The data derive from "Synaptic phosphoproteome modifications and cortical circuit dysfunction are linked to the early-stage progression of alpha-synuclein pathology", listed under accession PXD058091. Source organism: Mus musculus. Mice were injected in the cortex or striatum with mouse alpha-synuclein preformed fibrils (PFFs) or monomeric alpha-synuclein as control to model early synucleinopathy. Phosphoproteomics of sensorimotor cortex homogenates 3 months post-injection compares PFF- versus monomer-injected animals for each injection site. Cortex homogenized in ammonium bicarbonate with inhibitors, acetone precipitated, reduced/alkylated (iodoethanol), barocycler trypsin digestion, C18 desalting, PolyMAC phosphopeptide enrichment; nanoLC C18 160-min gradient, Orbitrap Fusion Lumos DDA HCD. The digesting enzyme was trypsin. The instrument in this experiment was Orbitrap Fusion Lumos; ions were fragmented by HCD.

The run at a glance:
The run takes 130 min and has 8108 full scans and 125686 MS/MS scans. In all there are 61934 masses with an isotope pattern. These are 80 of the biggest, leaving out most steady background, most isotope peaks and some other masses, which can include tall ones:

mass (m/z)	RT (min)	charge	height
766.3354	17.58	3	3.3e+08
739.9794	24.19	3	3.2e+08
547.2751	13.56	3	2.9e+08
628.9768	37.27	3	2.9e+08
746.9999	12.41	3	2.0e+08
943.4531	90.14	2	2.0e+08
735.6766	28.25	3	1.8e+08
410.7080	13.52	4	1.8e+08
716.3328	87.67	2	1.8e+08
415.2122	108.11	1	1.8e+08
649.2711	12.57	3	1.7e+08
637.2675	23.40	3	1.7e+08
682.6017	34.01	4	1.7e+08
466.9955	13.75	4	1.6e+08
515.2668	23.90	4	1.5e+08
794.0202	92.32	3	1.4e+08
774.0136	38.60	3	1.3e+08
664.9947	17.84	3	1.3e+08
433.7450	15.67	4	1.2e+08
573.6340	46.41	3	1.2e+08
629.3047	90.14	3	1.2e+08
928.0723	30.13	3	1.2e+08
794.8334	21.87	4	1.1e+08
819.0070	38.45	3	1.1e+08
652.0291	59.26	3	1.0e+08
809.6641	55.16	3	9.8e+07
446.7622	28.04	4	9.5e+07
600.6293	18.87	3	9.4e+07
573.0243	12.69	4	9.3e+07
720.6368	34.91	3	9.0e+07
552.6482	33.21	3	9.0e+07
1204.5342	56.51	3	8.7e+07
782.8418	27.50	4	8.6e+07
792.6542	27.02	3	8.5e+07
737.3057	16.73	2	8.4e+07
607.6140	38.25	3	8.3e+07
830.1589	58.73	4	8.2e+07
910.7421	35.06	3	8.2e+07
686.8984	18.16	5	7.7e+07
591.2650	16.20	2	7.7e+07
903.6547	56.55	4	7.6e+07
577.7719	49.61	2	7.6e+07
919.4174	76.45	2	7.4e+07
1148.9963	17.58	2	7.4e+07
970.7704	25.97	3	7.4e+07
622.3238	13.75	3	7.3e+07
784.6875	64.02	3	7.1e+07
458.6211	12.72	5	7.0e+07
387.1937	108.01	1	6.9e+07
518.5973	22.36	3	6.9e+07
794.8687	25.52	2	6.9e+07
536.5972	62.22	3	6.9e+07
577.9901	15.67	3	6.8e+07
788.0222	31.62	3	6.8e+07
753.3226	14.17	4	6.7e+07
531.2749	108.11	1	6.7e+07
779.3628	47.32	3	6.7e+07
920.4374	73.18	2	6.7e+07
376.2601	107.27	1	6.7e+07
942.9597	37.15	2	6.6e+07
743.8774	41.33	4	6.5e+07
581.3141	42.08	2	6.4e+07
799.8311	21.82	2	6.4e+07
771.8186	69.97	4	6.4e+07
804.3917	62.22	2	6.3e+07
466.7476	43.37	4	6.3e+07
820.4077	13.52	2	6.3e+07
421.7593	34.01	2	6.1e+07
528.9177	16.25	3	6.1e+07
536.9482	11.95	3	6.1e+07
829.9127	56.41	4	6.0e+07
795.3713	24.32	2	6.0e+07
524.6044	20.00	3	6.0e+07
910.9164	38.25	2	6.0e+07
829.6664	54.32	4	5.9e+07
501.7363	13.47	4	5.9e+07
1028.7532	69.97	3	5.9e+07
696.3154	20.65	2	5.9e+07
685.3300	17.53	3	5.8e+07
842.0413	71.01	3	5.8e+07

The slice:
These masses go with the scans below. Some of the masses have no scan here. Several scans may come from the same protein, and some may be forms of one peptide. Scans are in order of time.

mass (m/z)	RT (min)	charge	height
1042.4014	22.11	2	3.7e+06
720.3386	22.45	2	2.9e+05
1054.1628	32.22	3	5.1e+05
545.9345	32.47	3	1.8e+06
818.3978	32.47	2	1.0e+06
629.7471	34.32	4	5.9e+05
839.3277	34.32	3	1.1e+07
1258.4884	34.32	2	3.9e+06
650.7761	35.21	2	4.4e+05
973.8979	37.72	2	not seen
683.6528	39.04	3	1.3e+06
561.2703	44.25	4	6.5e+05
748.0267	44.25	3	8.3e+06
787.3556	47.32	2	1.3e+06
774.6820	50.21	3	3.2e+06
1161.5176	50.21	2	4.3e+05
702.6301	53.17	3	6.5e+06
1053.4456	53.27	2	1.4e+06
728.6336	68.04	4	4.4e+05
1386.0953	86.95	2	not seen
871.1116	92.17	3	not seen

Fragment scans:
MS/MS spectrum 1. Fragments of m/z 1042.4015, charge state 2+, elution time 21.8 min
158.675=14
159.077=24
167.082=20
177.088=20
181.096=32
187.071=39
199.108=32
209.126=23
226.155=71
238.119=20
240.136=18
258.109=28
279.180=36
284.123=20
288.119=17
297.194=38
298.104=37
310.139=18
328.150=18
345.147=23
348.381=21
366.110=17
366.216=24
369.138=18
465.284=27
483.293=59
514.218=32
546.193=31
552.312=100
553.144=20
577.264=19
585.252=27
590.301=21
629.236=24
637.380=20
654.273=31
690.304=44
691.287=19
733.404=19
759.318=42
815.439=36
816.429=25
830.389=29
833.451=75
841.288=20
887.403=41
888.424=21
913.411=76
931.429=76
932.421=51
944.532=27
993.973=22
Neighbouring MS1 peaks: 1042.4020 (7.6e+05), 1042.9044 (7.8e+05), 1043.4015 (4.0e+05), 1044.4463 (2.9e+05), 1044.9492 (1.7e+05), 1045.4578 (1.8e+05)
Shortlist:
1. KPASVS[Phospho]PTT[Phospho]PTS[Phospho]PTEGEAS	55%
2. KPASVS[Phospho]PT[Phospho]TPTS[Phospho]PTEGEAS	20%
Positional isomers that this scan does not fully resolve.
Protein: Cytoplasmic dynein 1 light intermediate chain 1 (Dync1li1, Q8R1Q8), if the peptide is right
Assigned peaks (top candidate): 159.077 is y2-H2O, 177.088 is y2, 209.126 is b2-NH3, 226.155 is b2, 258.109 is internal-GEA, 279.180 is b3-H2O, 288.119 is y3-H2O, 297.194 is b3, 310.139 is internal-PTE-H2O, 328.150 is internal-PTE, 345.147 is y4-H2O, 366.110 is internal-S[Phospho]PT, 366.216 is b4-H2O, 465.284 is b5-H2O, 483.293 is b5, 514.218 is internal-PTEGE, 552.312 is b6-H3PO4, 585.252 is internal-PTEGEA, 690.304 is y7, 759.318 is y8-H3PO4, 830.389 is b8-H2O, 931.429 is b9-H3PO4

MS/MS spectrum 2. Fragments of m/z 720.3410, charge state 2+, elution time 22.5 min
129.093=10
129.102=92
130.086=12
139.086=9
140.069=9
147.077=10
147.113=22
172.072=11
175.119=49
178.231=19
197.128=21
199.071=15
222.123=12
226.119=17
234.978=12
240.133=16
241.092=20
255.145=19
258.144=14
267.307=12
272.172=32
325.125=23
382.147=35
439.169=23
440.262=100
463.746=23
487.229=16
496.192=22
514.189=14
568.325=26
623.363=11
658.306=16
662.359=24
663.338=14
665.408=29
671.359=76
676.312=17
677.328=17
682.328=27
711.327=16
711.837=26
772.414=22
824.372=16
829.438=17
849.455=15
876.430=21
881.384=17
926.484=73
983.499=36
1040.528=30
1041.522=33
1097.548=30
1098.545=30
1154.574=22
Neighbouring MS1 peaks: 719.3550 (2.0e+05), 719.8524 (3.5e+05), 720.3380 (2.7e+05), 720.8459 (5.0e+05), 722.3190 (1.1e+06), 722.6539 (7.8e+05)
Shortlist:
1. GGGGGGGGGPGGFQPAPR	99%
Protein: Transcriptional regulator protein Pur-beta (Purb, O35295)
Assigned peaks: 172.072 is b3, 175.119 is y1, 226.119 is internal-QP, 255.145 is y2-NH3, 272.172 is y2, 325.125 is b6-H2O, 382.147 is b7-H2O, 439.169 is b8-H2O, 440.262 is y4, 463.746 is y9(2+), 487.229 is internal-PGGFQ, 496.192 is b9-H2O, 568.325 is y5, 772.414 is y7, 829.438 is y8, 926.484 is y9, 983.499 is y10, 1040.528 is y11, 1041.522 is y11 isotope, 1097.548 is y12, 1098.545 is y12 isotope, 1154.574 is y13

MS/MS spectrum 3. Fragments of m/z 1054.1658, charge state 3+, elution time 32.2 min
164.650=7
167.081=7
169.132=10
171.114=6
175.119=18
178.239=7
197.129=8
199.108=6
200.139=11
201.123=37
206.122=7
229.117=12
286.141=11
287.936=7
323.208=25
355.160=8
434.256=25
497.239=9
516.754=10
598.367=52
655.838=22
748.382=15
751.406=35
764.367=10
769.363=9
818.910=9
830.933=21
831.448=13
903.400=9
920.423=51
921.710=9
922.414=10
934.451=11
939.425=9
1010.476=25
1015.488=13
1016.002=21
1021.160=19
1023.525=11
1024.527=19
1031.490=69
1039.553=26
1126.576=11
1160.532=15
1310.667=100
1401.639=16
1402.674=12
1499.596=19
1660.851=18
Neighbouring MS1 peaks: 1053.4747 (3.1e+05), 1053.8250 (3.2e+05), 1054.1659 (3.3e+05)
Shortlist:
1. YGGSVGSRSS[Phospho]PPATDPGPVPSSPSQEPPTKR with an M+1 precursor	70%
2. YGGSVGSRS[Phospho]SPPATDPGPVPSSPSQEPPTKR with an M+1 precursor	15%
Positional isomers that this scan does not fully resolve.
Protein: UBX domain-containing protein 1 (Ubxn1, Q922Y1), if the peptide is right
Assigned peaks (top candidate): 169.132 is internal-PV-CO, 171.114 is internal-PT-CO, 175.119 is y1, 197.129 is internal-PV, 199.108 is internal-PT, 355.160 is internal-QEP, 598.367 is y5, 655.838 is y12(2+), 764.367 is b8, 830.933 is y16(2+), 920.423 is b10-H3PO4, 1021.160 is prec-H3PO4(3+), 1039.553 is y9, 1126.576 is y10, 1310.667 is y12, 1401.639 is b15-H3PO4, 1499.596 is b15, 1660.851 is y16

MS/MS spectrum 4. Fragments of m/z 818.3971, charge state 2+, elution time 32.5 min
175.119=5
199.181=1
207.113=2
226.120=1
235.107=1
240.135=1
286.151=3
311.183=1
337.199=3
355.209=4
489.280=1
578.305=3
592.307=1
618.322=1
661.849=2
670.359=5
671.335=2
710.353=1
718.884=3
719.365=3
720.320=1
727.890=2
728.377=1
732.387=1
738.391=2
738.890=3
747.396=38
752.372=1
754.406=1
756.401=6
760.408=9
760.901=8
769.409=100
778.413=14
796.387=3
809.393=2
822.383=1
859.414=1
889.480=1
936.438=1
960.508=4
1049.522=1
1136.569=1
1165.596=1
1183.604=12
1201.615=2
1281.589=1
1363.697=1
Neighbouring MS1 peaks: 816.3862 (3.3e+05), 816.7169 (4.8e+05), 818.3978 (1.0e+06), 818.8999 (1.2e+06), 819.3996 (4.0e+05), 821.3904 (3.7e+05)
Shortlist:
1. TPRPGS[Phospho]AESALSVQR	90%
2. TPRPGSAES[Phospho]ALSVQR	5%
Positional isomers that this scan does not fully resolve.
Protein: Palmitoyltransferase ZDHHC8 (Zdhhc8, Q5Y5T5)
Assigned peaks (top candidate): 175.119 is y1, 286.151 is y2-NH3, 311.183 is internal-RPG, 337.199 is b3-H2O, 355.209 is b3, 489.280 is y4, 578.305 is b6-H3PO4, 592.307 is y12-H3PO4(2+), 618.322 is b13-H3PO4(2+), 670.359 is y13-H3PO4(2+), 710.353 is y13-H2O(2+), 718.884 is y14-H3PO4(2+), 769.409 is prec-H3PO4(2+), 809.393 is prec-H2O(2+), 889.480 is y8, 960.508 is y9, 1136.569 is b12-H3PO4, 1183.604 is y12-H3PO4, 1281.589 is y12, 1363.697 is b14-H3PO4

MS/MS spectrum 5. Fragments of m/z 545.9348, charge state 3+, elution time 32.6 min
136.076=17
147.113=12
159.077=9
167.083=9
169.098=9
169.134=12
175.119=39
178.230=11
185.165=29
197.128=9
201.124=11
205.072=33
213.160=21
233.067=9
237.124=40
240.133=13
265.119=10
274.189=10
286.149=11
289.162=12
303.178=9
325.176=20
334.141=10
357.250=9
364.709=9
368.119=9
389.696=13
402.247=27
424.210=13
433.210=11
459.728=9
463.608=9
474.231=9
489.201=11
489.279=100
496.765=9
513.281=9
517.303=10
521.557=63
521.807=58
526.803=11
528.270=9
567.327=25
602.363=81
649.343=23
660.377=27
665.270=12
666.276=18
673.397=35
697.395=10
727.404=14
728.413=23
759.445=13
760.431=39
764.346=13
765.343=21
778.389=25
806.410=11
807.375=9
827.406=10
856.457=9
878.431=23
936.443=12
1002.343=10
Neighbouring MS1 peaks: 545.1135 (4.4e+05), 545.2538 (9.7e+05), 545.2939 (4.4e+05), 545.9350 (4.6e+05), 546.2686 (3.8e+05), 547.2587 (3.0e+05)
Shortlist:
1. T[Phospho]PRPGSAESALSVQR	70%
2. TPRPGS[Phospho]AESALSVQR	30%
Positional isomers that this scan does not fully resolve.
Protein: Palmitoyltransferase ZDHHC8 (Zdhhc8, Q5Y5T5)
Assigned peaks (top candidate): 175.119 is y1, 286.149 is y2-NH3, 303.178 is y2, 325.176 is b7-H3PO4(2+), 389.696 is b8-H3PO4(2+), 402.247 is y3, 433.210 is b9-H3PO4(2+), 489.279 is y4, 602.363 is y5, 649.343 is b7-H3PO4, 673.397 is y6, 760.431 is y7, 778.389 is b8-H3PO4

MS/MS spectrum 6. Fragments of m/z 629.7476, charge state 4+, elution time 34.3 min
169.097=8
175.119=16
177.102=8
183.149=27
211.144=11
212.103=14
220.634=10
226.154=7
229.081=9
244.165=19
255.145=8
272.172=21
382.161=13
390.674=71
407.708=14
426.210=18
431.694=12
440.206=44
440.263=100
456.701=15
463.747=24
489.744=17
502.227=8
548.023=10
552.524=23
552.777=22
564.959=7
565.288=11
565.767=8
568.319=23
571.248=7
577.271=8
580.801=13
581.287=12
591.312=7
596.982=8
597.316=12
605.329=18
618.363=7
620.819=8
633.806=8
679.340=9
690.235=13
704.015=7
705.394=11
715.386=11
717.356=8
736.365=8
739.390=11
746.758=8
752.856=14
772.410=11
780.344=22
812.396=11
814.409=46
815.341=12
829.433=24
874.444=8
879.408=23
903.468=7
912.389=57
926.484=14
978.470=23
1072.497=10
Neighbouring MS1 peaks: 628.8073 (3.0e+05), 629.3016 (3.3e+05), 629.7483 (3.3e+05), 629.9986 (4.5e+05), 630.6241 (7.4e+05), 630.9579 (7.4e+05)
Against scan 2, the neutral mass is about 1076.29 Da heavier. Shared peaks include that scan's y1, y2, y4, y5, y7, y8, y9 and y9(2+).
Shortlist:
1. [Acetyl]-ADGDS[Phospho]GS[Phospho]ERGGGGGGGGGPGGFQPAPR	90%
Protein: Transcriptional regulator protein Pur-beta (Purb, O35295)
Assigned peaks: 175.119 is y1, 212.103 is internal-GGP, 220.634 is y4(2+), 229.081 is b2, 255.145 is y2-NH3, 272.172 is y2, 440.263 is y4, 463.747 is y9(2+), 568.319 is y5, 715.386 is y6, 746.758 is b18-H3PO4(2+), 772.410 is y7, 829.433 is y8, 926.484 is y9

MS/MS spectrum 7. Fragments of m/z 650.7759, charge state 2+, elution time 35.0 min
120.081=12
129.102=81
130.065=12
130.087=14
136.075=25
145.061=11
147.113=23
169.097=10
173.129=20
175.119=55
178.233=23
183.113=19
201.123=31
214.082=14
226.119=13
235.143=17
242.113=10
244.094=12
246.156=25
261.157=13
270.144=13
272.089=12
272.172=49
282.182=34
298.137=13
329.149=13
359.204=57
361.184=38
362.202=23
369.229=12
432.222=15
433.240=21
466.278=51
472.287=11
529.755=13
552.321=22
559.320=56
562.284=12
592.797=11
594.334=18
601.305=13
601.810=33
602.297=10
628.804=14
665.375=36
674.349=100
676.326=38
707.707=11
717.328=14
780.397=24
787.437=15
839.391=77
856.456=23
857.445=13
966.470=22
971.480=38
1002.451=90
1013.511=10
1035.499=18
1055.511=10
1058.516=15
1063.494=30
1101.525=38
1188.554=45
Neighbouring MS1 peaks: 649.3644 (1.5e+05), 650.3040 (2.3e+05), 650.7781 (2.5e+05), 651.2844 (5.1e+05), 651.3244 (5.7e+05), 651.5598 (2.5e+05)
Shortlist:
1. GSSDS[Phospho]LDSLSPR	98%
Protein: Neurabin-1 (Ppp1r9a, Q7TN74)
Assigned peaks: 145.061 is b2, 175.119 is y1, 214.082 is b3-H2O, 272.172 is y2, 359.204 is y3, 472.287 is y4, 529.755 is y10-H3PO4(2+), 559.320 is y5, 674.349 is y6, 787.437 is y7, 856.456 is y8-H3PO4, 971.480 is y9-H3PO4, 1058.516 is y10-H3PO4
Probably co-isolated: ISVYYNEATGGK, 2+, precursor 651.32. Ions: 147.113 is y1, 201.123 is b2, 261.157 is y3, 362.202 is y4, 433.240 is y5, 562.284 is y6, 676.326 is y7, 839.391 is y8, 1002.451 is y9, 1101.525 is y10, 1188.554 is y11

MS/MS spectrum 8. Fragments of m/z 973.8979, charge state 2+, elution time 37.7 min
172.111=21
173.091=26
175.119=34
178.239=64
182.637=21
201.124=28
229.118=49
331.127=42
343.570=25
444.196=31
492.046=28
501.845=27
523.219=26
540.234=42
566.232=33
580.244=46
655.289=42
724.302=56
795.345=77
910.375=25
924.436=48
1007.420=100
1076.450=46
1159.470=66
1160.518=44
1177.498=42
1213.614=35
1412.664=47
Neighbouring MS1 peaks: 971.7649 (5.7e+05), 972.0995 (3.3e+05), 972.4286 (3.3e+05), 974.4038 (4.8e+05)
Shortlist:
1. DLTGGDLTS[Phospho]PDASASSC[Carbamidomethyl]GR	98%
Protein: Neurabin-1 (Ppp1r9a, Q7TN74)
Assigned peaks: 175.119 is y1, 201.124 is a2, 229.118 is b2, 331.127 is internal-TGGD, 566.232 is y5, 724.302 is y7, 795.345 is y8, 910.375 is y9, 1007.420 is y10, 1076.450 is y11-H3PO4, 1177.498 is y12-H3PO4

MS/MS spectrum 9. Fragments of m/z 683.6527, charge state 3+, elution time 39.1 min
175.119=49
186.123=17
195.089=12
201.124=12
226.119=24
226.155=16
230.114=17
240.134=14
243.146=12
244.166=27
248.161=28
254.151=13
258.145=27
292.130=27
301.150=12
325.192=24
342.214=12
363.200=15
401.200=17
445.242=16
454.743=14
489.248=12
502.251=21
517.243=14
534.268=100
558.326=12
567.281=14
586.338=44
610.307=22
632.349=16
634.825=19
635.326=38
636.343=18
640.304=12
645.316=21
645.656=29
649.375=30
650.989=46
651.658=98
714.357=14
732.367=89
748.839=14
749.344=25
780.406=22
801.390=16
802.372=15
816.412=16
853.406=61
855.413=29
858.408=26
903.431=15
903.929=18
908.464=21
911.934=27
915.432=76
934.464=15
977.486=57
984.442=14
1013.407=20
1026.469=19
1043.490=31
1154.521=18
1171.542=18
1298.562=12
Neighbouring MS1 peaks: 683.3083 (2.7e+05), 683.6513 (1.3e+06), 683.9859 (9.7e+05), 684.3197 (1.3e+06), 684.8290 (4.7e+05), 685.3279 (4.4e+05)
Shortlist:
1. KNVLGHMQQGGS[Phospho]PTPFDR	99%
Protein: ATP-dependent 6-phosphofructokinase, muscle type (Pfkm, P47857)
Assigned peaks: 175.119 is y1, 195.089 is internal-GH, 226.119 is b2-NH3, 243.146 is b2, 325.192 is b6(2+), 342.214 is b3, 401.200 is y7-H3PO4(2+), 454.743 is b8(2+), 517.243 is y4-NH3, 534.268 is y4, 567.281 is b11-NH3(2+), 610.307 is b12-H3PO4(2+), 632.349 is b6-NH3, 635.326 is y5, 649.375 is b6, 650.989 is prec-H3PO4(3+), 714.357 is y6-H2O, 732.367 is y6, 748.839 is y14-H3PO4(2+), 749.344 is b14-H2O(2+), 780.406 is b7, 801.390 is y7-H3PO4, 858.408 is y8-H3PO4, 908.464 is b8, 911.934 is y17-H3PO4(2+), 915.432 is y9-H3PO4, 1013.407 is y9, 1043.490 is y10-H3PO4, 1171.542 is y11-H3PO4

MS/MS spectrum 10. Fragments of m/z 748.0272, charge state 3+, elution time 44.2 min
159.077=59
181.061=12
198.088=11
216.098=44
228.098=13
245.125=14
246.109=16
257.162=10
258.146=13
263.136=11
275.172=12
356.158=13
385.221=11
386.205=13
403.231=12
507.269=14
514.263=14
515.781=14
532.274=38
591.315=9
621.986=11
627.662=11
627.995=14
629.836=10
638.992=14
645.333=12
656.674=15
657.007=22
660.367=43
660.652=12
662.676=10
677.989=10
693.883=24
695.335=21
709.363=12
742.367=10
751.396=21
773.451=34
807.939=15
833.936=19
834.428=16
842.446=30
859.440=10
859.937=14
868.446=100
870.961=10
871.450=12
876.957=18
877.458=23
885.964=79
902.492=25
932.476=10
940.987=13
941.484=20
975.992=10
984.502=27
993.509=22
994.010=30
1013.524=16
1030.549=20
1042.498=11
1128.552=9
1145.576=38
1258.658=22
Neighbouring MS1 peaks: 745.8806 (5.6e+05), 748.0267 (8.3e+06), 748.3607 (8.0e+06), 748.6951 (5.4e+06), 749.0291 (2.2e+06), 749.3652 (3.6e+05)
Shortlist:
1. SASQSS[Phospho]LDKLDQELKEQQK	95%
2. SASQS[Phospho]SLDKLDQELKEQQK	5%
Positional isomers that this scan does not fully resolve.
Protein: C-Jun-amino-terminal kinase-interacting protein 4 (Spag9, Q58A65)
Assigned peaks (top candidate): 159.077 is b2, 198.088 is internal-SQ-H2O, 216.098 is internal-SQ, 228.098 is b3-H2O, 246.109 is b3, 257.162 is y2-H2O, 258.146 is y2-NH3, 275.172 is y2, 356.158 is b4-H2O, 385.221 is y3-H2O, 386.205 is y3-NH3, 403.231 is y3, 507.269 is y8-NH3(2+), 514.263 is y4-H2O, 515.781 is y8(2+), 532.274 is y4, 629.836 is y10(2+), 660.367 is y5, 693.883 is y11(2+), 695.335 is y17(3+), 751.396 is y12(2+), 773.451 is y6, 807.939 is y13(2+), 842.446 is y14-H3PO4(2+), 885.964 is y15-H3PO4(2+), 902.492 is y7, 993.509 is y17-H3PO4(2+), 994.010 is y17-H3PO4(2+) isotope, 1013.524 is y8-NH3, 1030.549 is y8, 1042.498 is y17(2+), 1128.552 is y9-NH3, 1145.576 is y9, 1258.658 is y10

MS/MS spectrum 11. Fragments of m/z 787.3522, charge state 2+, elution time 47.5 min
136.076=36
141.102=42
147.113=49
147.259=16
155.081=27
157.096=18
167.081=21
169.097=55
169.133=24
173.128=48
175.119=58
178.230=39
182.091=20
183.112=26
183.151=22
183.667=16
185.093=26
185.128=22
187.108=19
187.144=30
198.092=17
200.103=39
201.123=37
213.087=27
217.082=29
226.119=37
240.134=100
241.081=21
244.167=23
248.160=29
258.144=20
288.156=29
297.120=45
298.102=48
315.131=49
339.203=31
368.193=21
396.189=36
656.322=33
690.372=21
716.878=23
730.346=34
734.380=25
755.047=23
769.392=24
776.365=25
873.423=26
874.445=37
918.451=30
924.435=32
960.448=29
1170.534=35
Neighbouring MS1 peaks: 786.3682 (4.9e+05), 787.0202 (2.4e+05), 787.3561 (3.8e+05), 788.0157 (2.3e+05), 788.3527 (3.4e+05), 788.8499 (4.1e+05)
Shortlist: unknown

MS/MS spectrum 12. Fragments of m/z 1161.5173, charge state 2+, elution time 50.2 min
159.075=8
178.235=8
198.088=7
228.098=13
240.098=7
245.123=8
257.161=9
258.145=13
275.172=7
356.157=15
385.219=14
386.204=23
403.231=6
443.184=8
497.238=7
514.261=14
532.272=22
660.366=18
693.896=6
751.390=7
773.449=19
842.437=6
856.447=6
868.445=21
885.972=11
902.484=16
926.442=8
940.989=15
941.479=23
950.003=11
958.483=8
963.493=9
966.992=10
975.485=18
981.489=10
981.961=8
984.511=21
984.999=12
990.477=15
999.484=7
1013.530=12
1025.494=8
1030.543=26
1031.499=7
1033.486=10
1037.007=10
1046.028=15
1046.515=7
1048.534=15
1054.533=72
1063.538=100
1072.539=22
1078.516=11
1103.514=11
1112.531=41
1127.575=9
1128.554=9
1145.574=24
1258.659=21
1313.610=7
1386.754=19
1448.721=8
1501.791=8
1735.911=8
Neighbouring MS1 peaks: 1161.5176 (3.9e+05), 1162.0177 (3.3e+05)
Relative to scan 10, the neutral mass is about 79.96 Da heavier. The peaks in common include that scan's y5, y6, y7, y8, y9, y10, y11(2+) and y12(2+).
Shortlist:
1. SAS[Phospho]QSS[Phospho]LDKLDQELKEQQK	85%
2. SASQS[Phospho]S[Phospho]LDKLDQELKEQQK	10%
Positional isomers that this scan does not fully resolve.
Protein: C-Jun-amino-terminal kinase-interacting protein 4 (Spag9, Q58A65)
Assigned peaks (top candidate): 159.075 is b2, 228.098 is b3-H3PO4, 257.161 is y2-H2O, 258.145 is y2-NH3, 275.172 is y2, 356.157 is b4-H3PO4, 385.219 is y3-H2O, 386.204 is y3-NH3, 403.231 is y3, 443.184 is b5-H3PO4, 514.261 is y4-H2O, 532.272 is y4, 660.366 is y5, 693.896 is y11(2+), 751.390 is y12(2+), 773.449 is y6, 842.437 is y14-H3PO4(2+), 885.972 is y15-H3PO4(2+), 902.484 is y7, 926.442 is y15-NH3(2+), 950.003 is y16-H3PO4(2+), 990.477 is y16-NH3(2+), 1013.530 is y8-NH3, 1030.543 is y8, 1033.486 is y17-H3PO4(2+), 1112.531 is prec-H3PO4(2+), 1127.575 is y9-H2O, 1128.554 is y9-NH3, 1145.574 is y9, 1258.659 is y10, 1386.754 is y11, 1501.791 is y12

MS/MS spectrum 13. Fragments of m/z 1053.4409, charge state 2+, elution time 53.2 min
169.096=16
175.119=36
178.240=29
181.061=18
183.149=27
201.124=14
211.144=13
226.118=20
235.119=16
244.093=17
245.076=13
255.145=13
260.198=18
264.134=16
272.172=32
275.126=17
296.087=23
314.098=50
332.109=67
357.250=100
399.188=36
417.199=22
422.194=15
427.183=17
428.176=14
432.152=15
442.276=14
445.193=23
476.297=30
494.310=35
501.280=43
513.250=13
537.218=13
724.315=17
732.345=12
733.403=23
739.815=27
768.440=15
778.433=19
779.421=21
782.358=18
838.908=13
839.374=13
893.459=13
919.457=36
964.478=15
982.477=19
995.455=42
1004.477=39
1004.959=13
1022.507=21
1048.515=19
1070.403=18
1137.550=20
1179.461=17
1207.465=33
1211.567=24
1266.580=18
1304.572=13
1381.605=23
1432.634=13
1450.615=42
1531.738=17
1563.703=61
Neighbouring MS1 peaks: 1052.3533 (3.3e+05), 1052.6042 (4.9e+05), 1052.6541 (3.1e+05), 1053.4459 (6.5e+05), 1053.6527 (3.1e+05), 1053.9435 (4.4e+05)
Shortlist:
1. ESDILS[Phospho]DEDEDFHHPLK	99%
Protein: Rho guanine nucleotide exchange factor TIAM2 (Tiam2, Q6ZPF3)
Assigned peaks: 260.198 is y2, 314.098 is b3-H2O, 332.109 is b3, 357.250 is y3, 417.199 is a4, 422.194 is internal-FHH, 427.183 is b4-H2O, 445.193 is b4, 476.297 is y4-H2O, 494.310 is y4, 537.218 is internal-DFHH, 778.433 is y6, 782.358 is y13-H3PO4(2+), 838.908 is y14-H3PO4(2+), 893.459 is y7, 1022.507 is y8, 1266.580 is y10, 1381.605 is y11, 1450.615 is y12-H3PO4, 1563.703 is y13-H3PO4

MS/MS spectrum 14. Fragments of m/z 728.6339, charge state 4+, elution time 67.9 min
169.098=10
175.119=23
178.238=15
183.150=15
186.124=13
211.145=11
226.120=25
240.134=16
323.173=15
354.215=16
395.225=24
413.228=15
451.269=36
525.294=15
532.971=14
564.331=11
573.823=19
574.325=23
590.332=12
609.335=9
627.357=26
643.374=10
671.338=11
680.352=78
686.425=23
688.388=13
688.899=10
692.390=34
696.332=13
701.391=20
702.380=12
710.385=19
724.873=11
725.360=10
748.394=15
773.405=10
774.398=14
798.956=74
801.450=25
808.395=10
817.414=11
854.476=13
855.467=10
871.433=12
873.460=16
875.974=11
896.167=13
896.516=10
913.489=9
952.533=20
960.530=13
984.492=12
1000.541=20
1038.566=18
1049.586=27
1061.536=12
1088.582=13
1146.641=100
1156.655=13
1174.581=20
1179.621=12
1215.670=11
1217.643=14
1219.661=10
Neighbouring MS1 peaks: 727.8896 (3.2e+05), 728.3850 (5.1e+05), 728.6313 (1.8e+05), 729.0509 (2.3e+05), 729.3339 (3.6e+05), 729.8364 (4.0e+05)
Shortlist:
1. GAAGRPLS[Phospho]PPTTQPPQKPPPSYFAIVR with an M+1 precursor	90%
Protein: Glutamate receptor ionotropic, NMDA 2D (Grin2d, Q03391)
Assigned peaks: 175.119 is y1, 323.173 is internal-QPP, 354.215 is internal-PQK, 395.225 is b9-H3PO4(2+), 413.228 is b5, 451.269 is internal-PPQK, 525.294 is y9(2+), 532.971 is y14(3+), 573.823 is y10(2+), 574.325 is y10(2+) isotope, 609.335 is y16(3+), 692.390 is b8-H3PO4, 798.956 is y14(2+), 854.476 is y15-NH3(2+), 855.467 is y7, 952.533 is y8, 1049.586 is y9, 1088.582 is b12-H3PO4, 1146.641 is y10

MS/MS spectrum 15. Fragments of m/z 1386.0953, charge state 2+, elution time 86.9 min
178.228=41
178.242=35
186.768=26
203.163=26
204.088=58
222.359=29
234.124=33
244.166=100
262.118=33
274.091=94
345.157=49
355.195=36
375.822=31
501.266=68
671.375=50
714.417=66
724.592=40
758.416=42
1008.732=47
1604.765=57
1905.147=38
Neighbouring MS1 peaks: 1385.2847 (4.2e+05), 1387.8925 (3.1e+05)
Shortlist:
1. NFTFNDDFSPSSTSS[Phospho]ADLSGLGAEPK	15%
2. NFTFNDDFS[Phospho]PSSTSSADLSGLGAEPK	10%
3. NFTFNDDFSPSSTS[Phospho]SADLSGLGAEPK	10%
4. NFTFNDDFSPSS[Phospho]TSSADLSGLGAEPK	5%
Positional isomers that this scan does not fully resolve.
Protein: Neurabin-1 (Ppp1r9a, Q7TN74), if the peptide is right
Assigned peaks (top candidate): 234.124 is a2, 244.166 is y2, 262.118 is b2, 345.157 is b3-H2O, 355.195 is y3-H2O, 501.266 is y5, 671.375 is y7, 758.416 is y8

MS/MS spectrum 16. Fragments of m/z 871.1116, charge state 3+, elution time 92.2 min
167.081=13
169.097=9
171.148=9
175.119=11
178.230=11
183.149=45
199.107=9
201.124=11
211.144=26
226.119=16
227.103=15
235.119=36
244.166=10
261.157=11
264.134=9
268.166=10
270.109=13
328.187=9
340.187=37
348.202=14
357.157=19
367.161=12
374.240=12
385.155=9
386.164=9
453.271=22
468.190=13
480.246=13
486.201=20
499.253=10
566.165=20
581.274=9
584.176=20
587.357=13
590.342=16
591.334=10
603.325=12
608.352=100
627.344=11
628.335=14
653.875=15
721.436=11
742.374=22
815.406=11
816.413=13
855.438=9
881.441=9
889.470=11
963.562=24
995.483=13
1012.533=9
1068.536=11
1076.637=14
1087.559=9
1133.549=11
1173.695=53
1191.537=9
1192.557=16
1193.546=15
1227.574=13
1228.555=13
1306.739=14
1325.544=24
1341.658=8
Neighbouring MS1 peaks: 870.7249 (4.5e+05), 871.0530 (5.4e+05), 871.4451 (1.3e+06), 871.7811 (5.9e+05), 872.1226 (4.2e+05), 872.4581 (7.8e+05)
Shortlist:
1. [Gln->pyro-Glu]-QGS[Phospho]FTIDKPSSNIPIELIPHINK	70%
2. [Gln->pyro-Glu]-QGSFT[Phospho]IDKPSSNIPIELIPHINK	15%
Positional isomers that this scan does not fully resolve.
Protein: Centrosomal protein of 170 kDa (Cep170, Q6A065)
Assigned peaks (top candidate): 261.157 is y2, 340.187 is internal-PIE, 348.202 is internal-IPH, 374.240 is y3, 385.155 is b4-H3PO4, 386.164 is internal-PSSN, 453.271 is internal-IPIE, 486.201 is b5-H3PO4, 499.253 is internal-PSSNI, 566.165 is b5-H2O, 584.176 is b5, 587.357 is y10(2+), 608.352 is y5, 721.436 is y6, 963.562 is y8, 1076.637 is y9, 1173.695 is y10, 1227.574 is b12-H3PO4, 1325.544 is b12

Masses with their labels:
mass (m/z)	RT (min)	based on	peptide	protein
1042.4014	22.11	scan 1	KPASVS[Phospho]PTT[Phospho]PTS[Phospho]PTEGEAS (uncertain)	Dync1li1, if the peptide is right
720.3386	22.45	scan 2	GGGGGGGGGPGGFQPAPR	Purb
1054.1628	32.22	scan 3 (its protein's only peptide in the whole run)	YGGSVGSRSS[Phospho]PPATDPGPVPSSPSQEPPTKR with an M+1 precursor (uncertain)	Ubxn1, if the peptide is right (rests on one peptide)
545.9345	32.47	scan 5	T[Phospho]PRPGSAESALSVQR (site uncertain)	Zdhhc8
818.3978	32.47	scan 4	TPRPGS[Phospho]AESALSVQR (site uncertain)	Zdhhc8
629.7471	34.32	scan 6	[Acetyl]-ADGDS[Phospho]GS[Phospho]ERGGGGGGGGGPGGFQPAPR	Purb
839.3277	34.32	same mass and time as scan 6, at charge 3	[Acetyl]-ADGDS[Phospho]GS[Phospho]ERGGGGGGGGGPGGFQPAPR	Purb
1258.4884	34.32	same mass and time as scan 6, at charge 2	[Acetyl]-ADGDS[Phospho]GS[Phospho]ERGGGGGGGGGPGGFQPAPR	Purb
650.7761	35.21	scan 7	GSSDS[Phospho]LDSLSPR	Ppp1r9a
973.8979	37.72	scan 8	DLTGGDLTS[Phospho]PDASASSC[Carbamidomethyl]GR	Ppp1r9a
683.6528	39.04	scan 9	KNVLGHMQQGGS[Phospho]PTPFDR	Pfkm
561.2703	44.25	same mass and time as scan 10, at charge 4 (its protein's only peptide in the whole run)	SASQSS[Phospho]LDKLDQELKEQQK (site uncertain)	Spag9 (rests on one peptide)
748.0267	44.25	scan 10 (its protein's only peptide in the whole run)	SASQSS[Phospho]LDKLDQELKEQQK (site uncertain)	Spag9 (rests on one peptide)
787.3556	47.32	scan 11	unlabelled	-
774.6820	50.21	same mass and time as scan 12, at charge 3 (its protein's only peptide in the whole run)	SAS[Phospho]QSS[Phospho]LDKLDQELKEQQK (site uncertain)	Spag9 (rests on one peptide)
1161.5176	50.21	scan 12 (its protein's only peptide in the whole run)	SAS[Phospho]QSS[Phospho]LDKLDQELKEQQK (site uncertain)	Spag9 (rests on one peptide)
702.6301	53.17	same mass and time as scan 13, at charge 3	ESDILS[Phospho]DEDEDFHHPLK	Tiam2
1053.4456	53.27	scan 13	ESDILS[Phospho]DEDEDFHHPLK	Tiam2
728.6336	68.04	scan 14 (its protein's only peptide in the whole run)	GAAGRPLS[Phospho]PPTTQPPQKPPPSYFAIVR with an M+1 precursor	Grin2d (rests on one peptide)
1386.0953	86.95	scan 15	NFTFNDDFSPSSTSS[Phospho]ADLSGLGAEPK (only a guess)	Ppp1r9a, if the peptide is right
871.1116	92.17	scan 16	[Gln->pyro-Glu]-QGS[Phospho]FTIDKPSSNIPIELIPHINK (site uncertain)	Cep170

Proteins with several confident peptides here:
- Scans 2 and 6: 2 peptides of Transcriptional regulator protein Pur-beta (Purb, O35295). These scans cover residues 2-28 of its 324 residues.
- Scans 7 and 8: 2 peptides of Neurabin-1 (Ppp1r9a, Q7TN74). These scans cover residues 183-194 and 364-382 of its 1095 residues. Scan 15 may belong here too.